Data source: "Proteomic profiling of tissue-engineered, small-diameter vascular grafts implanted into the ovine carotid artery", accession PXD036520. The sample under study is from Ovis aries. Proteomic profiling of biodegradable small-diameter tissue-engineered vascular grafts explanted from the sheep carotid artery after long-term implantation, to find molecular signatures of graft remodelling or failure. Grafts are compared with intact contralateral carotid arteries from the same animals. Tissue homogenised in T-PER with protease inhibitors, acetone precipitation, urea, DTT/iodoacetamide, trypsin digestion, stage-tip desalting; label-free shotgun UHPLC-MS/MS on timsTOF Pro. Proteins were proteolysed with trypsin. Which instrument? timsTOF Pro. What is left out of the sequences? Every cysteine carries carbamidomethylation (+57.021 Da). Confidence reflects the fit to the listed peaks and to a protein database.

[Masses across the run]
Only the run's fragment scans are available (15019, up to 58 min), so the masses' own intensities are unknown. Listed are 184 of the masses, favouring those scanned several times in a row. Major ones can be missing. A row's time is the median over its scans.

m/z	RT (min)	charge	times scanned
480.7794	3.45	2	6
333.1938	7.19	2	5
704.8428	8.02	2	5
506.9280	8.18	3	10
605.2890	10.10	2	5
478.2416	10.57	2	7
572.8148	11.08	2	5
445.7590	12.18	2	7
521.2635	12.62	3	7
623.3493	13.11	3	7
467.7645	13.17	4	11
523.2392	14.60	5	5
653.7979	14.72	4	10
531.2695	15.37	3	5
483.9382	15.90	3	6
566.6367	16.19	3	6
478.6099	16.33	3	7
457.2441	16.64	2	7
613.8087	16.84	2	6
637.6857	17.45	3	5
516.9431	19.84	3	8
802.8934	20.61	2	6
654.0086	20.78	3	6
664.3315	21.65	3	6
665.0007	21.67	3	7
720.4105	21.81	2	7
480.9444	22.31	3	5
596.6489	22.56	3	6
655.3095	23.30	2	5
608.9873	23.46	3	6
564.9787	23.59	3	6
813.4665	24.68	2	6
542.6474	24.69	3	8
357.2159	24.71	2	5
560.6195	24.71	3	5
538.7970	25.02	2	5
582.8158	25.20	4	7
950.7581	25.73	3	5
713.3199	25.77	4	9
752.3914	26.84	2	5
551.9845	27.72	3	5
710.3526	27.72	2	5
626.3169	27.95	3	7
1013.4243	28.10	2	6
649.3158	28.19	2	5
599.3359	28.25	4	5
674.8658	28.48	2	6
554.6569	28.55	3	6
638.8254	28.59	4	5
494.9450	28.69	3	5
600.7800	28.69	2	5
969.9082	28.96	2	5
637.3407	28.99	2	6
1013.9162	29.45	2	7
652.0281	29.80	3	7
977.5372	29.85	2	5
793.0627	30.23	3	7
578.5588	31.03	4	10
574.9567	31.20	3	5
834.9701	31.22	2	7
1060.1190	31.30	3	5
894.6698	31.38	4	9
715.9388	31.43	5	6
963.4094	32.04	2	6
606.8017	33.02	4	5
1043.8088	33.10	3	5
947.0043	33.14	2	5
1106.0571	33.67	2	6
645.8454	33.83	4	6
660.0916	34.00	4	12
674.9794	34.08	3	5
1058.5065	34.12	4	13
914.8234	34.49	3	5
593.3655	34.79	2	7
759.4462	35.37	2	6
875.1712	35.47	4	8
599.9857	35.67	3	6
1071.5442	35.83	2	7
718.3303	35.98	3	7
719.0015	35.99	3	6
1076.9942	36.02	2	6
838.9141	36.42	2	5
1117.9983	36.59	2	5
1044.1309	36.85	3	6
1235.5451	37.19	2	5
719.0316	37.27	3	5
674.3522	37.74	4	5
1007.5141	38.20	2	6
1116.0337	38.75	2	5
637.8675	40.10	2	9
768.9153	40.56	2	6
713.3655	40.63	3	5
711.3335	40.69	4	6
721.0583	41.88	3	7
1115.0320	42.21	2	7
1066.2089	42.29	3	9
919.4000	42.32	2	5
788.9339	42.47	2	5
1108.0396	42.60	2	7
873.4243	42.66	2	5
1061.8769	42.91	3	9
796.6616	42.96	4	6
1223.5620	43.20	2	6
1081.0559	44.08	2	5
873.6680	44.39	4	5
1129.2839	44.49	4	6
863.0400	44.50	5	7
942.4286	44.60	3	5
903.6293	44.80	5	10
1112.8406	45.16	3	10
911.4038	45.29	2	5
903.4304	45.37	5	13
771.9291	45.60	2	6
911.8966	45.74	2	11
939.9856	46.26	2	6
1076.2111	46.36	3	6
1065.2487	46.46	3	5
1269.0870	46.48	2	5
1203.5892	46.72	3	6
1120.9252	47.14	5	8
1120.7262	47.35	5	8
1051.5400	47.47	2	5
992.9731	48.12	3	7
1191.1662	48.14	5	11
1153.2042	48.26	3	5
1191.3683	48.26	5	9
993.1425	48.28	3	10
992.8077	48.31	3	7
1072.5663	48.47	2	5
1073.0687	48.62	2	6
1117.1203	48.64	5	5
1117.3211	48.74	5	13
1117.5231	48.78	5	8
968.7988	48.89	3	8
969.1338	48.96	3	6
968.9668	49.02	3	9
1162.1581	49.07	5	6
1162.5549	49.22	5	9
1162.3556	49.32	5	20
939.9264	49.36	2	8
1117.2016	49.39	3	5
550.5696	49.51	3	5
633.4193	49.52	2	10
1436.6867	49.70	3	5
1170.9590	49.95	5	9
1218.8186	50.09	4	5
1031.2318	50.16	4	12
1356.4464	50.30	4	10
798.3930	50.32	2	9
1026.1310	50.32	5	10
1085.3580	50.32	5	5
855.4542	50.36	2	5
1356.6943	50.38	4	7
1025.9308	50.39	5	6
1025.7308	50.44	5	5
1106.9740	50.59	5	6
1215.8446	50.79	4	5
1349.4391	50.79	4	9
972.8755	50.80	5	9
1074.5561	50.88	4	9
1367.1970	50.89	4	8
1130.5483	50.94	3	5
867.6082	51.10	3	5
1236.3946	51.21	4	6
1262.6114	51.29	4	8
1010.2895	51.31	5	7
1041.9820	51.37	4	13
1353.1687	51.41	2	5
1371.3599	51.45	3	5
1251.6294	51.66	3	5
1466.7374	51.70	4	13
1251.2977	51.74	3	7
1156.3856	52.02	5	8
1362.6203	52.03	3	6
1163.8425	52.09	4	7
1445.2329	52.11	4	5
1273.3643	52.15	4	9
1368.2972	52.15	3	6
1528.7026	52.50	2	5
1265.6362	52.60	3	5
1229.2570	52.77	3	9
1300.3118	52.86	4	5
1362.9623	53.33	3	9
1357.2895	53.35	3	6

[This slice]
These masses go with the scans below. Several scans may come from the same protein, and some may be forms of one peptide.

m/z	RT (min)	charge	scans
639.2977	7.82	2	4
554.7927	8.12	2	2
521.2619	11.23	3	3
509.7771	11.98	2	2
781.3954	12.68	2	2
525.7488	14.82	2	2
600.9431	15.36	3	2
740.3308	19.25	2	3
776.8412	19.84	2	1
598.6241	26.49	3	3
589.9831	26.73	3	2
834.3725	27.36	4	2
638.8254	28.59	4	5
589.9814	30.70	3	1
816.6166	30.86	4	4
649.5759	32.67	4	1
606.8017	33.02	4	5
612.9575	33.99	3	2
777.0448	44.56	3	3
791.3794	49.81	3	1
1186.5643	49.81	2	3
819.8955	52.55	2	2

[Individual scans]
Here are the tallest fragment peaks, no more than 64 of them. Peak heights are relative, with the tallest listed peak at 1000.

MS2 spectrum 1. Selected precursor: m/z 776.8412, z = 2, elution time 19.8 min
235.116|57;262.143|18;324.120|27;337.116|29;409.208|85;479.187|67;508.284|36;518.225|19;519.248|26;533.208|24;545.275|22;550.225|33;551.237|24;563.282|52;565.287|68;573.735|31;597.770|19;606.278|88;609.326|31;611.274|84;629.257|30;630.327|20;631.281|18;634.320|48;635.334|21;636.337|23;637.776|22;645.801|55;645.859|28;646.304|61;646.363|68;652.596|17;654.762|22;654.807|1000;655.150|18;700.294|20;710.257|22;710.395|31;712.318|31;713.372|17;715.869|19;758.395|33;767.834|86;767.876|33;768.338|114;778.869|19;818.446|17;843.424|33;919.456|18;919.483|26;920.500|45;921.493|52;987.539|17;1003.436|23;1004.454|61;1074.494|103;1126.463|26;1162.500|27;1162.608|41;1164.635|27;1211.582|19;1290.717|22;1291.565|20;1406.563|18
Putative peptide: EDPHACYATVFDK
How sure: 0.99
From: Albumin (ALB, P14639)
Explained peaks:
y2 262.143
b3-H2O 324.120
y3 409.208
b4 479.187
y4 508.284
b5 550.225
y10-NH3++ 597.770
y10++ 606.278
y5 609.326
y11-H2O++ 645.801
y11-NH3++ 646.304
y11++ 654.807
b6 710.257
y12++ 712.318
parent-H2O++ 767.834
parent-NH3++ 768.338
y7 843.424
y8 1003.436
y9 1074.494
b10-H2O 1126.463
b12 1406.563

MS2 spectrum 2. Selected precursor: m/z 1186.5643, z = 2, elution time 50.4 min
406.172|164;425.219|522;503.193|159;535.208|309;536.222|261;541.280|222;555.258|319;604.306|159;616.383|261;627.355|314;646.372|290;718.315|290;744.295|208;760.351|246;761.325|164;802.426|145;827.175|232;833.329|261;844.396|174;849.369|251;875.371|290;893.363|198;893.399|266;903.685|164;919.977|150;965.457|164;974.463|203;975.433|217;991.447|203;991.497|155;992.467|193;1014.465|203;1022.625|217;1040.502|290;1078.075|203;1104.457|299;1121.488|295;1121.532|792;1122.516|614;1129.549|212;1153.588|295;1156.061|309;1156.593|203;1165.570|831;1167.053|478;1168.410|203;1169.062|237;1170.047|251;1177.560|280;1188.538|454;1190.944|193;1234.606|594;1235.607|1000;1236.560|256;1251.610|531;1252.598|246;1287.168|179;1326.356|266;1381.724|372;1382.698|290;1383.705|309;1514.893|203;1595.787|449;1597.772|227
Putative peptide: NYQEAK(+43.01)DVFLGSFLYEYSR
How sure: 0.25
From: Albumin (ALB, P14639), if the peptide is right
Explained peaks:
b3 406.172
y3 425.219
b4 535.208
b16-H2O++ 965.457
b16++ 974.463
b8 991.447
b9-NH3 1121.488
y9 1121.532
y18++ 1129.549
parent-H2O++ 1177.560
y10 1234.606
b10 1251.610
y13 1595.787

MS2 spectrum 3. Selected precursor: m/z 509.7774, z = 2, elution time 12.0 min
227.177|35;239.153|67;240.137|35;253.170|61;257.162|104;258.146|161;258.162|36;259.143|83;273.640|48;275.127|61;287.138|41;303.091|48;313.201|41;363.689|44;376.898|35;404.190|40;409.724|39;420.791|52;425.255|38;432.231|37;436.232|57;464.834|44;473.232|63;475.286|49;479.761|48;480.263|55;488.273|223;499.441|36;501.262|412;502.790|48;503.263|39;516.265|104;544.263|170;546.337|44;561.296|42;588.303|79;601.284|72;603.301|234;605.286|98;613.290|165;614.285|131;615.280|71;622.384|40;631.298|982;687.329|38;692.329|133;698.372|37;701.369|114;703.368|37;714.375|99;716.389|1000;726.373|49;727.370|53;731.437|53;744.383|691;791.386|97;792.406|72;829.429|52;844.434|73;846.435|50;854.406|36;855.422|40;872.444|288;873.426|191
Putative peptide: (+43.01)-LRCASIQK
How sure: 0.85
From: Albumin (ALB, P14639)
Explained peaks:
y2-H2O 257.162
y2-NH3 258.146
b2 313.201
b6-H2O++ 363.689
b3 473.232
y4 475.286
parent-NH3++ 501.262
b4 544.263
a5 603.301
b5-H2O 613.290
b5 631.298
a6 716.389
b6-H2O 726.373
b6 744.383
y7-H2O 844.434
b7-NH3 855.422
b7 872.444

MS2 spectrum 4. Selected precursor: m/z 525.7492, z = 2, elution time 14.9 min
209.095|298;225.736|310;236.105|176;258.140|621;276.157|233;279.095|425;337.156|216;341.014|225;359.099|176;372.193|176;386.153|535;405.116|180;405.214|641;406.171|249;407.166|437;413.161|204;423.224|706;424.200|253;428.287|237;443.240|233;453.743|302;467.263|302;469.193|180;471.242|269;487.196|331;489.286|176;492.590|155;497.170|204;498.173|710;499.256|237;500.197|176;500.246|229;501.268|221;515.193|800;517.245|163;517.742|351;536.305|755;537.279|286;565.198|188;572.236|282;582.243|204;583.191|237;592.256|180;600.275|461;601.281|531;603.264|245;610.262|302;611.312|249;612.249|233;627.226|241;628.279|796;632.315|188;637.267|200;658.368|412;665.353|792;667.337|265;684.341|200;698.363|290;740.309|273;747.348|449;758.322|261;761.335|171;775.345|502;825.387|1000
Putative peptide: KN(-17.03)CELFEK
How sure: 0.55
From: Albumin (ALB, P14639), if the peptide is right
Explained peaks:
b2-NH3 209.095
y2 276.157
b3 386.153
y3-H2O 405.214
y3 423.224
a4 487.196
b4-NH3 498.173
b4 515.193
parent-NH3++ 517.245
y4 536.305
b5-H2O 610.262
b5 628.279
y5 665.353
a6 747.348
b6-NH3 758.322
b6 775.345
y6 825.387

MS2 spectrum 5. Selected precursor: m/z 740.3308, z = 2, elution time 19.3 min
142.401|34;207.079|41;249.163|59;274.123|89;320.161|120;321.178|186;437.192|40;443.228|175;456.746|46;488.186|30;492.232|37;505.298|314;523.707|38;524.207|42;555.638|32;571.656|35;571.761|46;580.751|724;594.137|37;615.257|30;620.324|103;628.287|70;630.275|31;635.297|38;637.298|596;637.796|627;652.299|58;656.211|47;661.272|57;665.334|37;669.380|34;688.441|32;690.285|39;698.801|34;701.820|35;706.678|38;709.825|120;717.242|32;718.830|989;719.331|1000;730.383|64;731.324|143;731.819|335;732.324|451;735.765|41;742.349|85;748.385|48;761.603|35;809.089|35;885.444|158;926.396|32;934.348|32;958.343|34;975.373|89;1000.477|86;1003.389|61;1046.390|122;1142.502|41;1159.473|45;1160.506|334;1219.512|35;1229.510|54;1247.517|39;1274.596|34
Putative peptide: (+43.01)-YICDHQDALSSK
How sure: 0.80
From: Albumin (ALB, P14639), if the peptide is right
Explained peaks:
b1 207.079
int(IC) 274.123
b2 320.161
y3 321.178
y8++ 443.228
b7++ 488.186
y9-NH3++ 492.232
y5 505.298
b8++ 523.707
b8++ isotope 524.207
y10++ 580.751
b10-NH3++ 615.257
y6 620.324
y11-H2O++ 628.287
y11++ 637.298
y11++ isotope 637.796
y7-H2O 730.383
parent-H2O++ 731.324
parent-NH3++ 731.819
parent-NH3++ isotope 732.324
y7 748.385
y8 885.444
b7-NH3 958.343
b7 975.373
y9 1000.477
b8 1046.390
y10-H2O 1142.502
b9 1159.473
y10 1160.506
b10-NH3 1229.510

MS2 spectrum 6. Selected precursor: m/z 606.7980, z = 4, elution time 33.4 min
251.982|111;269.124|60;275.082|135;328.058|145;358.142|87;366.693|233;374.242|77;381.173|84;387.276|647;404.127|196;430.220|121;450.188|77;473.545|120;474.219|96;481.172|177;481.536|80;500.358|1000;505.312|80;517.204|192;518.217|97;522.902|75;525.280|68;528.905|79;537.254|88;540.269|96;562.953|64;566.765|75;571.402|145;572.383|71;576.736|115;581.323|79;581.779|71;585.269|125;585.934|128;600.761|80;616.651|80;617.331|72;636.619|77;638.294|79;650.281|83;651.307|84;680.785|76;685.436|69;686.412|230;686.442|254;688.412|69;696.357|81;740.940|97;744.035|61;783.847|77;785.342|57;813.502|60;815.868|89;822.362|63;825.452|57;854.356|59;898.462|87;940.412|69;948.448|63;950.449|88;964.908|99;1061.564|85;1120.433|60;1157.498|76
Putative peptide: NCELFEKHGEYGFQNALIVR
How sure: 0.90
From: Albumin (ALB, P14639)
Explained peaks:
b2 275.082
y3 387.276
b3 404.127
y4 500.358
b4 517.204
y5 571.402
y6 685.436
y7 813.502

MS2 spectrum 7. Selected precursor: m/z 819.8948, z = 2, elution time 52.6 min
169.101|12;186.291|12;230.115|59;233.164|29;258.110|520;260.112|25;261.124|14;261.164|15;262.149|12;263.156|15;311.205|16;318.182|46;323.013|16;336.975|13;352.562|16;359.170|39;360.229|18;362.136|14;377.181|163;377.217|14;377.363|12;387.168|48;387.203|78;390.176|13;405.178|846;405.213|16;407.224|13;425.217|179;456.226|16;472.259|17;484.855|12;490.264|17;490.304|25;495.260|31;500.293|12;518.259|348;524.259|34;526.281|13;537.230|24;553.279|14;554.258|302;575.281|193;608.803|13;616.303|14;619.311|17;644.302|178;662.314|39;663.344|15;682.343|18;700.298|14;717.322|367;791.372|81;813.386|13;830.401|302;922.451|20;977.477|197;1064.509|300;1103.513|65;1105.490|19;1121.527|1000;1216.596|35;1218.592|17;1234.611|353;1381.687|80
Putative peptide: (+43.01)-DVFLGSFLYEYSR
How sure: 0.90
From: Albumin (ALB, P14639)
Explained peaks:
a2 230.115
b2 258.110
y2 262.149
int(FLG) 318.182
int(VFL) 360.229
a3 377.181
b3-H2O 387.168
b3 405.178
int(FLGS) 405.213
y3 425.217
a4 490.264
b4 518.259
y4-NH3 537.230
y4 554.258
b5 575.281
y10-H2O++ 608.803
b6-H2O 644.302
b6 662.314
y11-H2O++ 682.343
y5-NH3 700.298
y5 717.322
b7-H2O 791.372
y6-NH3 813.386
y6 830.401
b8 922.451
y7 977.477
y8 1064.509
y9-H2O 1103.513
y9 1121.527
y10-H2O 1216.596
y10 1234.611
y11 1381.687

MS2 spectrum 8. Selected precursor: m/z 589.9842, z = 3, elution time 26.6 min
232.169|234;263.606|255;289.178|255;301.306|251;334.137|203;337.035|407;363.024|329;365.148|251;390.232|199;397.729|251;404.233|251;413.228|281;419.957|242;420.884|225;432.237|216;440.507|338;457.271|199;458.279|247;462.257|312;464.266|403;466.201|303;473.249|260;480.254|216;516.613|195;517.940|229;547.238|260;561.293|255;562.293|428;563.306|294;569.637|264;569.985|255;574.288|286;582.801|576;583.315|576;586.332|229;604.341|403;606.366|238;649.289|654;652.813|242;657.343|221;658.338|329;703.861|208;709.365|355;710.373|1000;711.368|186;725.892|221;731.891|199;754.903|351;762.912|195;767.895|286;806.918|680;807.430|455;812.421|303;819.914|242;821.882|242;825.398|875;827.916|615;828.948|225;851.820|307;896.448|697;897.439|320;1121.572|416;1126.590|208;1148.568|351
Putative peptide: LSQKFPK(+43.01)ADFTDVTK
How sure: 0.85
From: Albumin (ALB, P14639)
Explained peaks:
int(QKF) 404.233
b4 457.271
y4 462.257
y5 563.306
y10-NH3++ 574.288
y10++ 582.801
b5-H2O 586.332
b5 604.341
y6 710.373
b12++ 711.368
y7 825.398
y14++ 827.916
y8 896.448

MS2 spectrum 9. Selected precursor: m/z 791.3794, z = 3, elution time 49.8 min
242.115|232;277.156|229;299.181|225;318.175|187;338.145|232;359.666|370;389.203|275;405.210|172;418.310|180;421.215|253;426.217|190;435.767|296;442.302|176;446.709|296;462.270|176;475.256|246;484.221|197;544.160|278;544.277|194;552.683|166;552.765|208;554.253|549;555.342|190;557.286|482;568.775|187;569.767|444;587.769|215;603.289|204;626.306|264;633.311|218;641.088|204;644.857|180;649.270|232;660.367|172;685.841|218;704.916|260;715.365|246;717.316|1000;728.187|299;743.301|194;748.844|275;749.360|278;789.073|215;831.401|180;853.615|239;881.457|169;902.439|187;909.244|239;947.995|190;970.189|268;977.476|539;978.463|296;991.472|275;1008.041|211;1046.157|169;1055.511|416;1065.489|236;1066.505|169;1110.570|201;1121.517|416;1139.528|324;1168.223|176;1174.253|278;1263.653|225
Putative peptide: (+43.01)-NYQEAKDVFLGSFLYEYSR
How sure: 0.25
Close rivals: NYQEAK(+43.01)DVFLGSFLYEYSR 0.05
The fragments leave the site open.
From: Albumin (ALB, P14639), if the peptide is right
Explained peaks for the first candidate:
int(DVFL) 475.256
y4 554.253
b9++ 569.767
b10++ 626.306
b5 649.270
y5 717.316
y7 977.476
y9 1121.517

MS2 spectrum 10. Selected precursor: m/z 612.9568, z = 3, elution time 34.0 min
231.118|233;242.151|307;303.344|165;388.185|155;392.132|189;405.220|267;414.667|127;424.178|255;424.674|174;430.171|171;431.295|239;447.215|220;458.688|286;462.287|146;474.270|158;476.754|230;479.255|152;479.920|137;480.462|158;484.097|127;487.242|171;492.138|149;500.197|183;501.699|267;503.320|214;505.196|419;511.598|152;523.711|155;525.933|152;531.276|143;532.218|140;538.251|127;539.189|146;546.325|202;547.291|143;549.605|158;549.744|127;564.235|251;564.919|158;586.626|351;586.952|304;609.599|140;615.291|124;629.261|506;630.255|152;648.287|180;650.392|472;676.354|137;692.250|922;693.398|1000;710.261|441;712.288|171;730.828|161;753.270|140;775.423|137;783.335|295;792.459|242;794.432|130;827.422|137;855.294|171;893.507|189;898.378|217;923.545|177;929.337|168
Putative peptide: EDPHACYATVFDK(+43.01)LK
How sure: 0.30
Close rivals: EDPHACYATVFDKLK(+43.01) 0.10
The fragments leave the site open.
From: Albumin (ALB, P14639), if the peptide is right
Explained peaks for the first candidate:
y3 431.295
y8-NH3++ 474.270
b5-H2O 532.218
y4 546.325
int(FDK(+43.01)L) 547.291
y5-NH3 676.354
b6-H2O 692.250
y5 693.398
b6 710.261
y6-NH3 775.423
y6 792.459
b7-H2O 855.294
y7 893.507

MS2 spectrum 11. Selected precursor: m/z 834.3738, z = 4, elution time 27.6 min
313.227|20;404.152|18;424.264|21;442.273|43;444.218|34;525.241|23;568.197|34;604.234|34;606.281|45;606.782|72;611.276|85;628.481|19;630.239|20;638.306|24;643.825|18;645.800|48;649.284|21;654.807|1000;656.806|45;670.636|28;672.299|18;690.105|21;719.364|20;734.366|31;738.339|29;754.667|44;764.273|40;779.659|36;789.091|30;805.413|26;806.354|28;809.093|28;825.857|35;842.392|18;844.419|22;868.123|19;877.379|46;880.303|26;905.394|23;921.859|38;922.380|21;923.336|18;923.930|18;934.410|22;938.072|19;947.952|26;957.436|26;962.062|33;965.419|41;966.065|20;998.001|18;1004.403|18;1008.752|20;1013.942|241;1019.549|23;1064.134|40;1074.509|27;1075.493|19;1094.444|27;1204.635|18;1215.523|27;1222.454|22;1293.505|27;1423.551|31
Relative to scan 1, this peptide measures about 1781.80 Da heavier. Shared peaks include that scan's y9, y10++ and y11++.
Putative peptide: LAKEYEATLEDCCAKEDPHACYATVFDK
How sure: 0.90
From: Albumin (ALB, P14639)
Explained peaks:
b3 313.227
b4 442.273
y10++ 606.281
y11-H2O++ 645.800
y11++ 654.807
b6 734.366
b7 805.413
b17++ 1013.942
b9 1019.549
y9 1074.509

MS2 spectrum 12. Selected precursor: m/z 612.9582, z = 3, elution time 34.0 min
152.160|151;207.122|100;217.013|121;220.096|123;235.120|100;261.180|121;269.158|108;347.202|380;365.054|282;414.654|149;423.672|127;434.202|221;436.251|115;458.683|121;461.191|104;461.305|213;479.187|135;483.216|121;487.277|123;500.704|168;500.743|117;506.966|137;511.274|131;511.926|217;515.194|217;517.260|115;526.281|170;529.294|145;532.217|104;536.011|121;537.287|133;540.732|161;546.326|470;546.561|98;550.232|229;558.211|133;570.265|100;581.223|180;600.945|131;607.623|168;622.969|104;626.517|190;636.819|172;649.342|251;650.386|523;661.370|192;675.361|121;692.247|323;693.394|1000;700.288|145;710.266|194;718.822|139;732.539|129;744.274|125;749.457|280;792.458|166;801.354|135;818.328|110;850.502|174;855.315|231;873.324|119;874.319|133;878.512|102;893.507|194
Relative to scan 1, this peptide measures about 284.18 Da heavier. The peaks in common include scan 1's b4, b5 and b6. Moved by the same mass: that scan's y2 to 546.326 (y4 here), y3 to 693.394 (y5 here), y4 to 792.458 (y6 here), y5 to 893.507 (y7 here).
Putative peptide: EDPHACYATVFDKLK(+43.01)
How sure: 0.70
Close rivals: EDPHACYATVFDK(+43.01)LK 0.15
The fragments leave the site open.
From: Albumin (ALB, P14639)
Explained peaks for the first candidate:
y5++ 347.202
b4 479.187
y4-NH3 529.294
b5-H2O 532.217
y4 546.326
b5 550.232
b6-H2O 692.247
y5 693.394
int(PHACYA) 700.288
b6 710.266
y6 792.458
b7-H2O 855.315
b7 873.324
y7 893.507

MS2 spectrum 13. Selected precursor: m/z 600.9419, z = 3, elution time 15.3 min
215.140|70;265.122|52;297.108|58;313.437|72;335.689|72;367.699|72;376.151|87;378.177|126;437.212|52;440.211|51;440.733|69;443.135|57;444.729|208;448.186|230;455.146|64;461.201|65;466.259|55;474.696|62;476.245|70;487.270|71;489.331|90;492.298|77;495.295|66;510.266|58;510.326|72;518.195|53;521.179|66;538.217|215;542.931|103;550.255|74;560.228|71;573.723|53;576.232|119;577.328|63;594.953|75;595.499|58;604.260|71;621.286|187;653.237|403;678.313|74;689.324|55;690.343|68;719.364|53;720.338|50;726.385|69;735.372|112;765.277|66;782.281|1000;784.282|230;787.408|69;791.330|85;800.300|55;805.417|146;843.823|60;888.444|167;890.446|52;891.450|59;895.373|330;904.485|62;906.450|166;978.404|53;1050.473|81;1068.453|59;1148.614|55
Putative peptide: LAKEYEATLEDCCAK
How sure: 0.90
From: Albumin (ALB, P14639)
Explained peaks:
int(TL) 215.140
y3 378.177
b8-H2O++ 444.729
y7++ 448.186
b9++ 510.266
int(LEDC) 518.195
y4-NH3 521.179
y4 538.217
int(KEYE) 550.255
y5 653.237
y6 782.281
b7-H2O 787.408
b7 805.417
b8-H2O 888.444
y7 895.373
b8 906.450
y8-H2O 978.404

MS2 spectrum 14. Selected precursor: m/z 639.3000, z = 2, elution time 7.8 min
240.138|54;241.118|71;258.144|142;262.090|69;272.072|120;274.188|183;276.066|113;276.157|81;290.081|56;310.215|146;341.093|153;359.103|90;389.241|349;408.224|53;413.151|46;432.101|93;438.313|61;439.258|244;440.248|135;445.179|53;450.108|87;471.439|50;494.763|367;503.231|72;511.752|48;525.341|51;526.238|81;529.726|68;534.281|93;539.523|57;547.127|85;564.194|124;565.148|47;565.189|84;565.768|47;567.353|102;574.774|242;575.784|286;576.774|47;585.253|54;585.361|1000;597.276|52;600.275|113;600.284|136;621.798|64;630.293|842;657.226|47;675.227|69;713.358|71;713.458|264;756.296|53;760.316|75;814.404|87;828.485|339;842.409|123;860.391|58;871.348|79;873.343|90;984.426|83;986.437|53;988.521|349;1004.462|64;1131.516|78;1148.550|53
Putative peptide: ECCDKPVLEK
How sure: 0.99
From: Albumin (ALB, P14639)
Explained peaks:
y2-H2O 258.144
a2 262.090
b2-H2O 272.072
int(CD) 276.066
y2 276.157
b2 290.081
int(PVL) 310.215
y3 389.241
b3-H2O 432.101
int(PVLE) 439.258
b7++ 445.179
b3 450.108
y8++ 494.763
b4-H2O 547.127
int(CCDK) 564.194
b4 565.148
y9-H2O++ 565.768
y5-H2O 567.353
y9++ 574.774
y5 585.361
parent-H2O++ 630.293
b5-H2O 675.227
y6 713.458
y7 828.485
b7-H2O 871.348
b8-H2O 984.426
y8 988.521
y9-NH3 1131.516
y9 1148.550

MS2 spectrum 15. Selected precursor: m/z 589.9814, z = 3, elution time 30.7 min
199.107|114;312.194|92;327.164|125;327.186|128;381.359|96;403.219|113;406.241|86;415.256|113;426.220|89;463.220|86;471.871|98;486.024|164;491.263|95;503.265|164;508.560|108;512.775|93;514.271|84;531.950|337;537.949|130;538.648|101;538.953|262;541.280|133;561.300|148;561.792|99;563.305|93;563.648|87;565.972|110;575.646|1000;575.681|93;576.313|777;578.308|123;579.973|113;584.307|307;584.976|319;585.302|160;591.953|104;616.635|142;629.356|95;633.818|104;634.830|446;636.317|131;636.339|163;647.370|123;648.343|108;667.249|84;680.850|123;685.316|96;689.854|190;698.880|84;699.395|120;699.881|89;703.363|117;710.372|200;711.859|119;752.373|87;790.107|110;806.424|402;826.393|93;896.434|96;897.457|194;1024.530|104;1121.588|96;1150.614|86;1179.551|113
The same precursor as scan 8, but 4 min later. A modification may sit on another residue here, which would move the fragments between the two sites. The peaks in common include that scan's y5, y6 and y8.
Putative peptide: (+43.01)-LSQKFPKADFTDVTK
How sure: 0.80
From: Albumin (ALB, P14639), if the peptide is right
Explained peaks:
int(FTDV) 463.220
int(SQKF) 491.263
y9++ 512.775
y14+++ 537.949
y10++ 561.300
y5 563.305
parent-NH3+++ 584.307
y11++ 634.830
y12++ 698.880
y6 710.372
b13-NH3++ 752.373
y14++ 806.424
y8 896.434
y9 1024.530
y10 1121.588

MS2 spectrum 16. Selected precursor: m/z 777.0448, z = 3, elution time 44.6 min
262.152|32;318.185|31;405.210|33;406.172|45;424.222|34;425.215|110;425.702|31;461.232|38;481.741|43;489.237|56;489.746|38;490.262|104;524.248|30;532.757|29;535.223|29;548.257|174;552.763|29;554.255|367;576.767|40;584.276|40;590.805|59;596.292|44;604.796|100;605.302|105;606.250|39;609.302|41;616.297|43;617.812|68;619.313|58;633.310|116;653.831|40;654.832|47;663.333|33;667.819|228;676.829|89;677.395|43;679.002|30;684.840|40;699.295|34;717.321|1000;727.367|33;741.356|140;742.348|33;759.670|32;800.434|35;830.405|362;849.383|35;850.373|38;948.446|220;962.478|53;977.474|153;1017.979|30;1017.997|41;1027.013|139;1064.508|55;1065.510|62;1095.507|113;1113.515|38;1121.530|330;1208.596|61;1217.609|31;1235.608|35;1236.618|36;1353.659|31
Compared with scan 7, the neutral mass is about 690.34 Da heavier. The peaks in common include scan 7's y2, y3, y4, y5, y6, y7, y8 and y9. Moved by the same mass: scan 7's b2 to 948.446 (b8 here), b3 to 1095.507 (b9 here), b4 to 1208.596 (b10 here).
Putative peptide: NYQEAKDVFLGSFLYEYSR
How sure: 0.99
From: Albumin (ALB, P14639)
Explained peaks:
y2 262.152
int(FLGS) 405.210
b3 406.172
int(FLY) 424.222
y3 425.215
y7++ 489.237
y8-NH3++ 524.248
y8++ 532.757
b4 535.223
b9++ 548.257
y9-NH3++ 552.763
y4 554.255
b10-NH3++ 596.292
b10++ 604.796
b10++ isotope 605.302
b5 606.250
y10-NH3++ 609.302
y10++ 617.812
b11++ 633.310
b12-H2O++ 667.819
b12++ 676.829
y5 717.321
b13-H2O++ 741.356
y6 830.405
b7 849.383
b8 948.446
y16++ 962.478
y7 977.474
y17-NH3++ 1017.997
y8 1064.508
y8 isotope 1065.510
b9 1095.507
y9 1121.530
b10 1208.596

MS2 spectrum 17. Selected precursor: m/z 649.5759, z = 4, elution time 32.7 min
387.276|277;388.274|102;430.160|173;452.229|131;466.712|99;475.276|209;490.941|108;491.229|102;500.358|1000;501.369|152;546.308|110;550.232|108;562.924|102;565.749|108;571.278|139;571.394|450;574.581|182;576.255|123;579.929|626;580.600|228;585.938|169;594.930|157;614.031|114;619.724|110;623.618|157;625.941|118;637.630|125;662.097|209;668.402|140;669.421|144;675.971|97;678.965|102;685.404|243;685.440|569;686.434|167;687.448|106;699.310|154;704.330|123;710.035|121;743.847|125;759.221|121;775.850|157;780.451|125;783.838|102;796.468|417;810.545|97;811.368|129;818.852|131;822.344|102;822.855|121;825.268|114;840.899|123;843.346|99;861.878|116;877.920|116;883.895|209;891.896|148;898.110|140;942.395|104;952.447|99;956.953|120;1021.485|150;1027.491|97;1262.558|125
Putative peptide: K(+43.01)NCELFEKHGEYGFQNALIVR
How sure: 0.15
Close rivals: (+43.01)-KNCELFEKHGEYGFQNALIVR 0.15; KNCELFEK(+43.01)HGEYGFQNALIVR 0.05
The fragments leave the site open.
From: Albumin (ALB, P14639), if the peptide is right
Explained peaks for the first candidate:
y3 387.276
int(EKHG) 452.229
y4 500.358
int(CELF) 550.232
y5 571.394
b14+++ 594.930
b15+++ 637.630
y6-NH3 668.402
y6 685.440
b17+++ 699.310
y7-NH3 796.468
b14++ 891.896

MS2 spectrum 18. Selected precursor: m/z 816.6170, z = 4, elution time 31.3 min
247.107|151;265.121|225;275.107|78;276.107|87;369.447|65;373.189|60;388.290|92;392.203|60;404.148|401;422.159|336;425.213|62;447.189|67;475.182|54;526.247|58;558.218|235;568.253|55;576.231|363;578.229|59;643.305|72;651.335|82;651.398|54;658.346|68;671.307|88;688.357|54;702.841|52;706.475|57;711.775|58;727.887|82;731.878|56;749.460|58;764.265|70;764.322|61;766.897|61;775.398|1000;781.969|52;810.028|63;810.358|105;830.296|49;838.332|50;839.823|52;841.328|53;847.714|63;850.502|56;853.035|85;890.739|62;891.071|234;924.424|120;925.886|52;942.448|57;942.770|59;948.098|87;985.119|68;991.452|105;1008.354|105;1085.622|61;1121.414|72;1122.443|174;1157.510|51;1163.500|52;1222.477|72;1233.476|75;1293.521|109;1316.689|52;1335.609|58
Putative peptide: EYEATLEDCCAKEDPHACYATVFDKLK
How sure: 0.90
From: Albumin (ALB, P14639)
Explained peaks:
a2 265.121
b2-H2O 275.107
y3 388.290
b3-H2O 404.148
b3 422.159
b4-H2O 475.182
b5-H2O 576.231
y11++ 658.346
y6 749.460
y13-NH3++ 766.897
y13++ 775.398
y20+++ 810.028
y20+++ isotope 810.358
y7 850.502
y21+++ 853.035
y22+++ 890.739
y23+++ 924.424
y24+++ 948.098
y22++ 1335.609

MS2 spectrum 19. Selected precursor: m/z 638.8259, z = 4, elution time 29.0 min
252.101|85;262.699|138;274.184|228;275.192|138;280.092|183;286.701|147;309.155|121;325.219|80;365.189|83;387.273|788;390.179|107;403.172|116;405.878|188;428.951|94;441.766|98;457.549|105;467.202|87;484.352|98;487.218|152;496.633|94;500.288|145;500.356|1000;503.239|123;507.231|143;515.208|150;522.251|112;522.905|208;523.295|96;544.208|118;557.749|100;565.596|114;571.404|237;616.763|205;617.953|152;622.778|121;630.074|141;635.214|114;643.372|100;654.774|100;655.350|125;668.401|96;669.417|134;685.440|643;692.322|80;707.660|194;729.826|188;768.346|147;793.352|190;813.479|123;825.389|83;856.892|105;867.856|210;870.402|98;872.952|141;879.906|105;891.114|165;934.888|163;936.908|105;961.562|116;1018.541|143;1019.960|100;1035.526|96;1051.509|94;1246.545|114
Against scan 6, this peptide measures about 128.11 Da heavier. Shared peaks include scan 6's y3, y4, y5 and y6.
Putative peptide: KNCELFEKHGEYGFQNALIVR
How sure: 0.90
From: Albumin (ALB, P14639)
Explained peaks:
y2 274.184
y3 387.273
int(FQN) 390.179
b3 403.172
y4 500.356
y5 571.404
y11++ 655.350
y6-NH3 668.401
y6 685.440
b12++ 768.346
y7 813.479
b14++ 870.402

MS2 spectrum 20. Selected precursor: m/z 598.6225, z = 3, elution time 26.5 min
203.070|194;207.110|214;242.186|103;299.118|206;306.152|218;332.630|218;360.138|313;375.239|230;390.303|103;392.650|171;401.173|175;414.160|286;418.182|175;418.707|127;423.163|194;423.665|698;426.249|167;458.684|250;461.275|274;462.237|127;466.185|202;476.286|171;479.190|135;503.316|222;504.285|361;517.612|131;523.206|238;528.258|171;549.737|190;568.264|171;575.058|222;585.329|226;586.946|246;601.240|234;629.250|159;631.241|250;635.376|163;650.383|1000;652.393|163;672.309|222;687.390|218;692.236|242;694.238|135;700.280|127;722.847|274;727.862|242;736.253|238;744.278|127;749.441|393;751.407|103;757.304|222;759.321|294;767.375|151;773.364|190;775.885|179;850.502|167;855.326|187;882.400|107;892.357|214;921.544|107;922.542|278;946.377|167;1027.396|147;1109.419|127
Relative to scan 1, the neutral mass is about 241.18 Da heavier. The peaks in common include that scan's b4. Shifted by that mass: scan 1's y2 to 503.316 (y4 here), y3 to 650.383 (y5 here), y5 to 850.502 (y7 here).
Putative peptide: EDPHACYATVFDKLK
How sure: 0.90
From: Albumin (ALB, P14639)
Explained peaks:
y2-H2O 242.186
y6++ 375.239
y8++ 461.275
int(PHAC) 466.185
b4 479.190
y4 503.316
int(FDKL) 504.285
b9++ 523.206
int(PHACY) 629.250
y5 650.383
b6-H2O 692.236
y6 749.441
b13-NH3++ 759.321
y7 850.502
b7-H2O 855.326
y8 921.544
b9-H2O 1027.396

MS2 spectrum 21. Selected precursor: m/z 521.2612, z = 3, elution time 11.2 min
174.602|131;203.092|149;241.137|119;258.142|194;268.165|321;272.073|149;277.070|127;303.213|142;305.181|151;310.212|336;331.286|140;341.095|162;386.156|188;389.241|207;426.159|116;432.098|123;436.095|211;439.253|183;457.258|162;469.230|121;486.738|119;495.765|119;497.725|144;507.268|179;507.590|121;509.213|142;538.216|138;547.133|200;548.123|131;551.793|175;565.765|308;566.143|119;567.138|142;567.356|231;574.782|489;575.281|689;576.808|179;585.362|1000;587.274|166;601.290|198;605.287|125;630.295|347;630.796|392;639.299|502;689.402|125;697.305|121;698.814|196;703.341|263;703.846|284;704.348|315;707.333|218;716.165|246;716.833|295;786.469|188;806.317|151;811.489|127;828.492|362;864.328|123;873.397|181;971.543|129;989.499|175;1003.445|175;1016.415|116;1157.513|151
Putative peptide: (+43.01)-LKECCDKPVLEK
How sure: 0.30
Close rivals: LK(+43.01)ECCDKPVLEK 0.10
The fragments leave the site open.
From: Albumin (ALB, P14639), if the peptide is right
Explained peaks for the first candidate:
y2-H2O 258.142
b2-NH3 268.165
int(PVL) 310.212
y3 389.241
int(CCD) 436.095
int(PVLE) 439.253
y11+++ 469.230
y9-H2O++ 565.765
y5-H2O 567.356
y9++ 574.782
y9++ isotope 575.281
y5 585.362
b9++ 587.274
y10-H2O++ 630.295
y10-NH3++ 630.796
y10++ 639.299
y11++ 703.341
y11++ isotope 703.846
y11++ 2nd isotope 704.348
y7 828.492

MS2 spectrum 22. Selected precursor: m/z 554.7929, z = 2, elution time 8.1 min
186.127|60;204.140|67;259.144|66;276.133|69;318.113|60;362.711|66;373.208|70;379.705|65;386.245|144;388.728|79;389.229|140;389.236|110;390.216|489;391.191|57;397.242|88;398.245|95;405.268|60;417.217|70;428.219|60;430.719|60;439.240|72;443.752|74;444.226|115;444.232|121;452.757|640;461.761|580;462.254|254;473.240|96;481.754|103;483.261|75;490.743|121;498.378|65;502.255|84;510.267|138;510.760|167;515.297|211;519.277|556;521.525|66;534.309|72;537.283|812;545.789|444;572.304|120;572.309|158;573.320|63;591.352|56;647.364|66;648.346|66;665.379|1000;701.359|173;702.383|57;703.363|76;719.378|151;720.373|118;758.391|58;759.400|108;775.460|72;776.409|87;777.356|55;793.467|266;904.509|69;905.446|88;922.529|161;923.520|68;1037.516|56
Putative peptide: ADEKKFWGK
How sure: 0.99
From: Albumin (ALB, P14639)
Explained peaks:
y6-NH3++ 388.728
y3 390.216
y6++ 397.242
b7-H2O++ 444.226
y7-H2O++ 452.757
y7++ 461.761
int(KFW) 462.254
y8-H2O++ 510.267
y8-NH3++ 510.760
y8++ 519.277
y4 537.283
parent-H2O++ 545.789
b5 572.304
y5-NH3 648.346
y5 665.379
b6-H2O 701.359
b6 719.378
y6 793.467
y7-H2O 904.509
b7 905.446
y7 922.529

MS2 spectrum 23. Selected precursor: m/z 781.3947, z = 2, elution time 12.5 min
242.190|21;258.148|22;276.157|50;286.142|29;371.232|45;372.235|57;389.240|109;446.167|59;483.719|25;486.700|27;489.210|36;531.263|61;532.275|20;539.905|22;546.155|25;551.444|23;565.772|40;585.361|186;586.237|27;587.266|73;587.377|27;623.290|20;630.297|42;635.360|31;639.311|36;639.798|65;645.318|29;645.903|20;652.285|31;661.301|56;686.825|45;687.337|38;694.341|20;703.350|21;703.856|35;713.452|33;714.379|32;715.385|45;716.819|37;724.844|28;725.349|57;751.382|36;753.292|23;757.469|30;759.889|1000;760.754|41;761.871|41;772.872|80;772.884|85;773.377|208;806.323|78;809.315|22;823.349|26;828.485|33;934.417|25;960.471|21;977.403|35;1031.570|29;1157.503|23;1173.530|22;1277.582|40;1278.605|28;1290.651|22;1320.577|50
Against scan 14, the neutral mass is about 284.19 Da heavier. The peaks in common include that scan's y2, y3 and y5. Shifted by that mass, divided by the ion's charge: that scan's b7++ to 587.266 (b9++ here).
Putative peptide: LKECCDK(+43.01)PVLEK
How sure: 0.85
From: Albumin (ALB, P14639)
Explained peaks:
b2 242.190
y2-H2O 258.148
y2 276.157
b3 371.232
y3 389.240
b7++ 489.210
b4 531.263
y5 585.361
b9++ 587.266
y10-NH3++ 652.285
y11++ 724.844
parent-NH3++ 772.872
b6 806.323
b7 977.403
b9 1173.530
y10 1320.577

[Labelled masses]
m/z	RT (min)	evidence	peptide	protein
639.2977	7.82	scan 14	ECCDKPVLEK	ALB
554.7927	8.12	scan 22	ADEKKFWGK	ALB
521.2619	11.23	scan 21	(+43.01)-LKECCDKPVLEK (only a guess)	ALB, if the peptide is right
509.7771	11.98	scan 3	(+43.01)-LRCASIQK	ALB
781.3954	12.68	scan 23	LKECCDK(+43.01)PVLEK	ALB
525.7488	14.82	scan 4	KN(-17.03)CELFEK (uncertain)	ALB, if the peptide is right
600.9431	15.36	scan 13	LAKEYEATLEDCCAK	ALB
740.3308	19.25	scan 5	(+43.01)-YICDHQDALSSK (uncertain)	ALB, if the peptide is right
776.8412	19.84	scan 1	EDPHACYATVFDK	ALB
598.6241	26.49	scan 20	EDPHACYATVFDKLK	ALB
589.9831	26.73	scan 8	LSQKFPK(+43.01)ADFTDVTK	ALB
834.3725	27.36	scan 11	LAKEYEATLEDCCAKEDPHACYATVFDK	ALB
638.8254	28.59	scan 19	KNCELFEKHGEYGFQNALIVR	ALB
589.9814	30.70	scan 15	(+43.01)-LSQKFPKADFTDVTK (uncertain)	ALB, if the peptide is right
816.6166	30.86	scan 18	EYEATLEDCCAKEDPHACYATVFDKLK	ALB
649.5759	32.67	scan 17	K(+43.01)NCELFEKHGEYGFQNALIVR (only a guess)	ALB, if the peptide is right
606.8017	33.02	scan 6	NCELFEKHGEYGFQNALIVR	ALB
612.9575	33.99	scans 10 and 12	EDPHACYATVFDKLK(+43.01) (site uncertain)	ALB
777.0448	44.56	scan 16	NYQEAKDVFLGSFLYEYSR	ALB
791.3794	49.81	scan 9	(+43.01)-NYQEAKDVFLGSFLYEYSR (only a guess)	ALB, if the peptide is right
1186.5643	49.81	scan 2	NYQEAK(+43.01)DVFLGSFLYEYSR (only a guess)	ALB, if the peptide is right
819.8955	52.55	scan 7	(+43.01)-DVFLGSFLYEYSR	ALB

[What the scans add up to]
- Scans 1, 3, 6, 7, 8, 11, 12, 13, 14, 16, 18, 19, 20, 22 and 23: 14 peptides of Albumin (ALB, P14639). These scans cover residues 152-160, 221-228, 242-256, 298-309, 341-359, 372-401 and 413-433 of its 607 residues. Scans 2, 4, 5, 9, 10, 15, 17 and 21 may belong here too.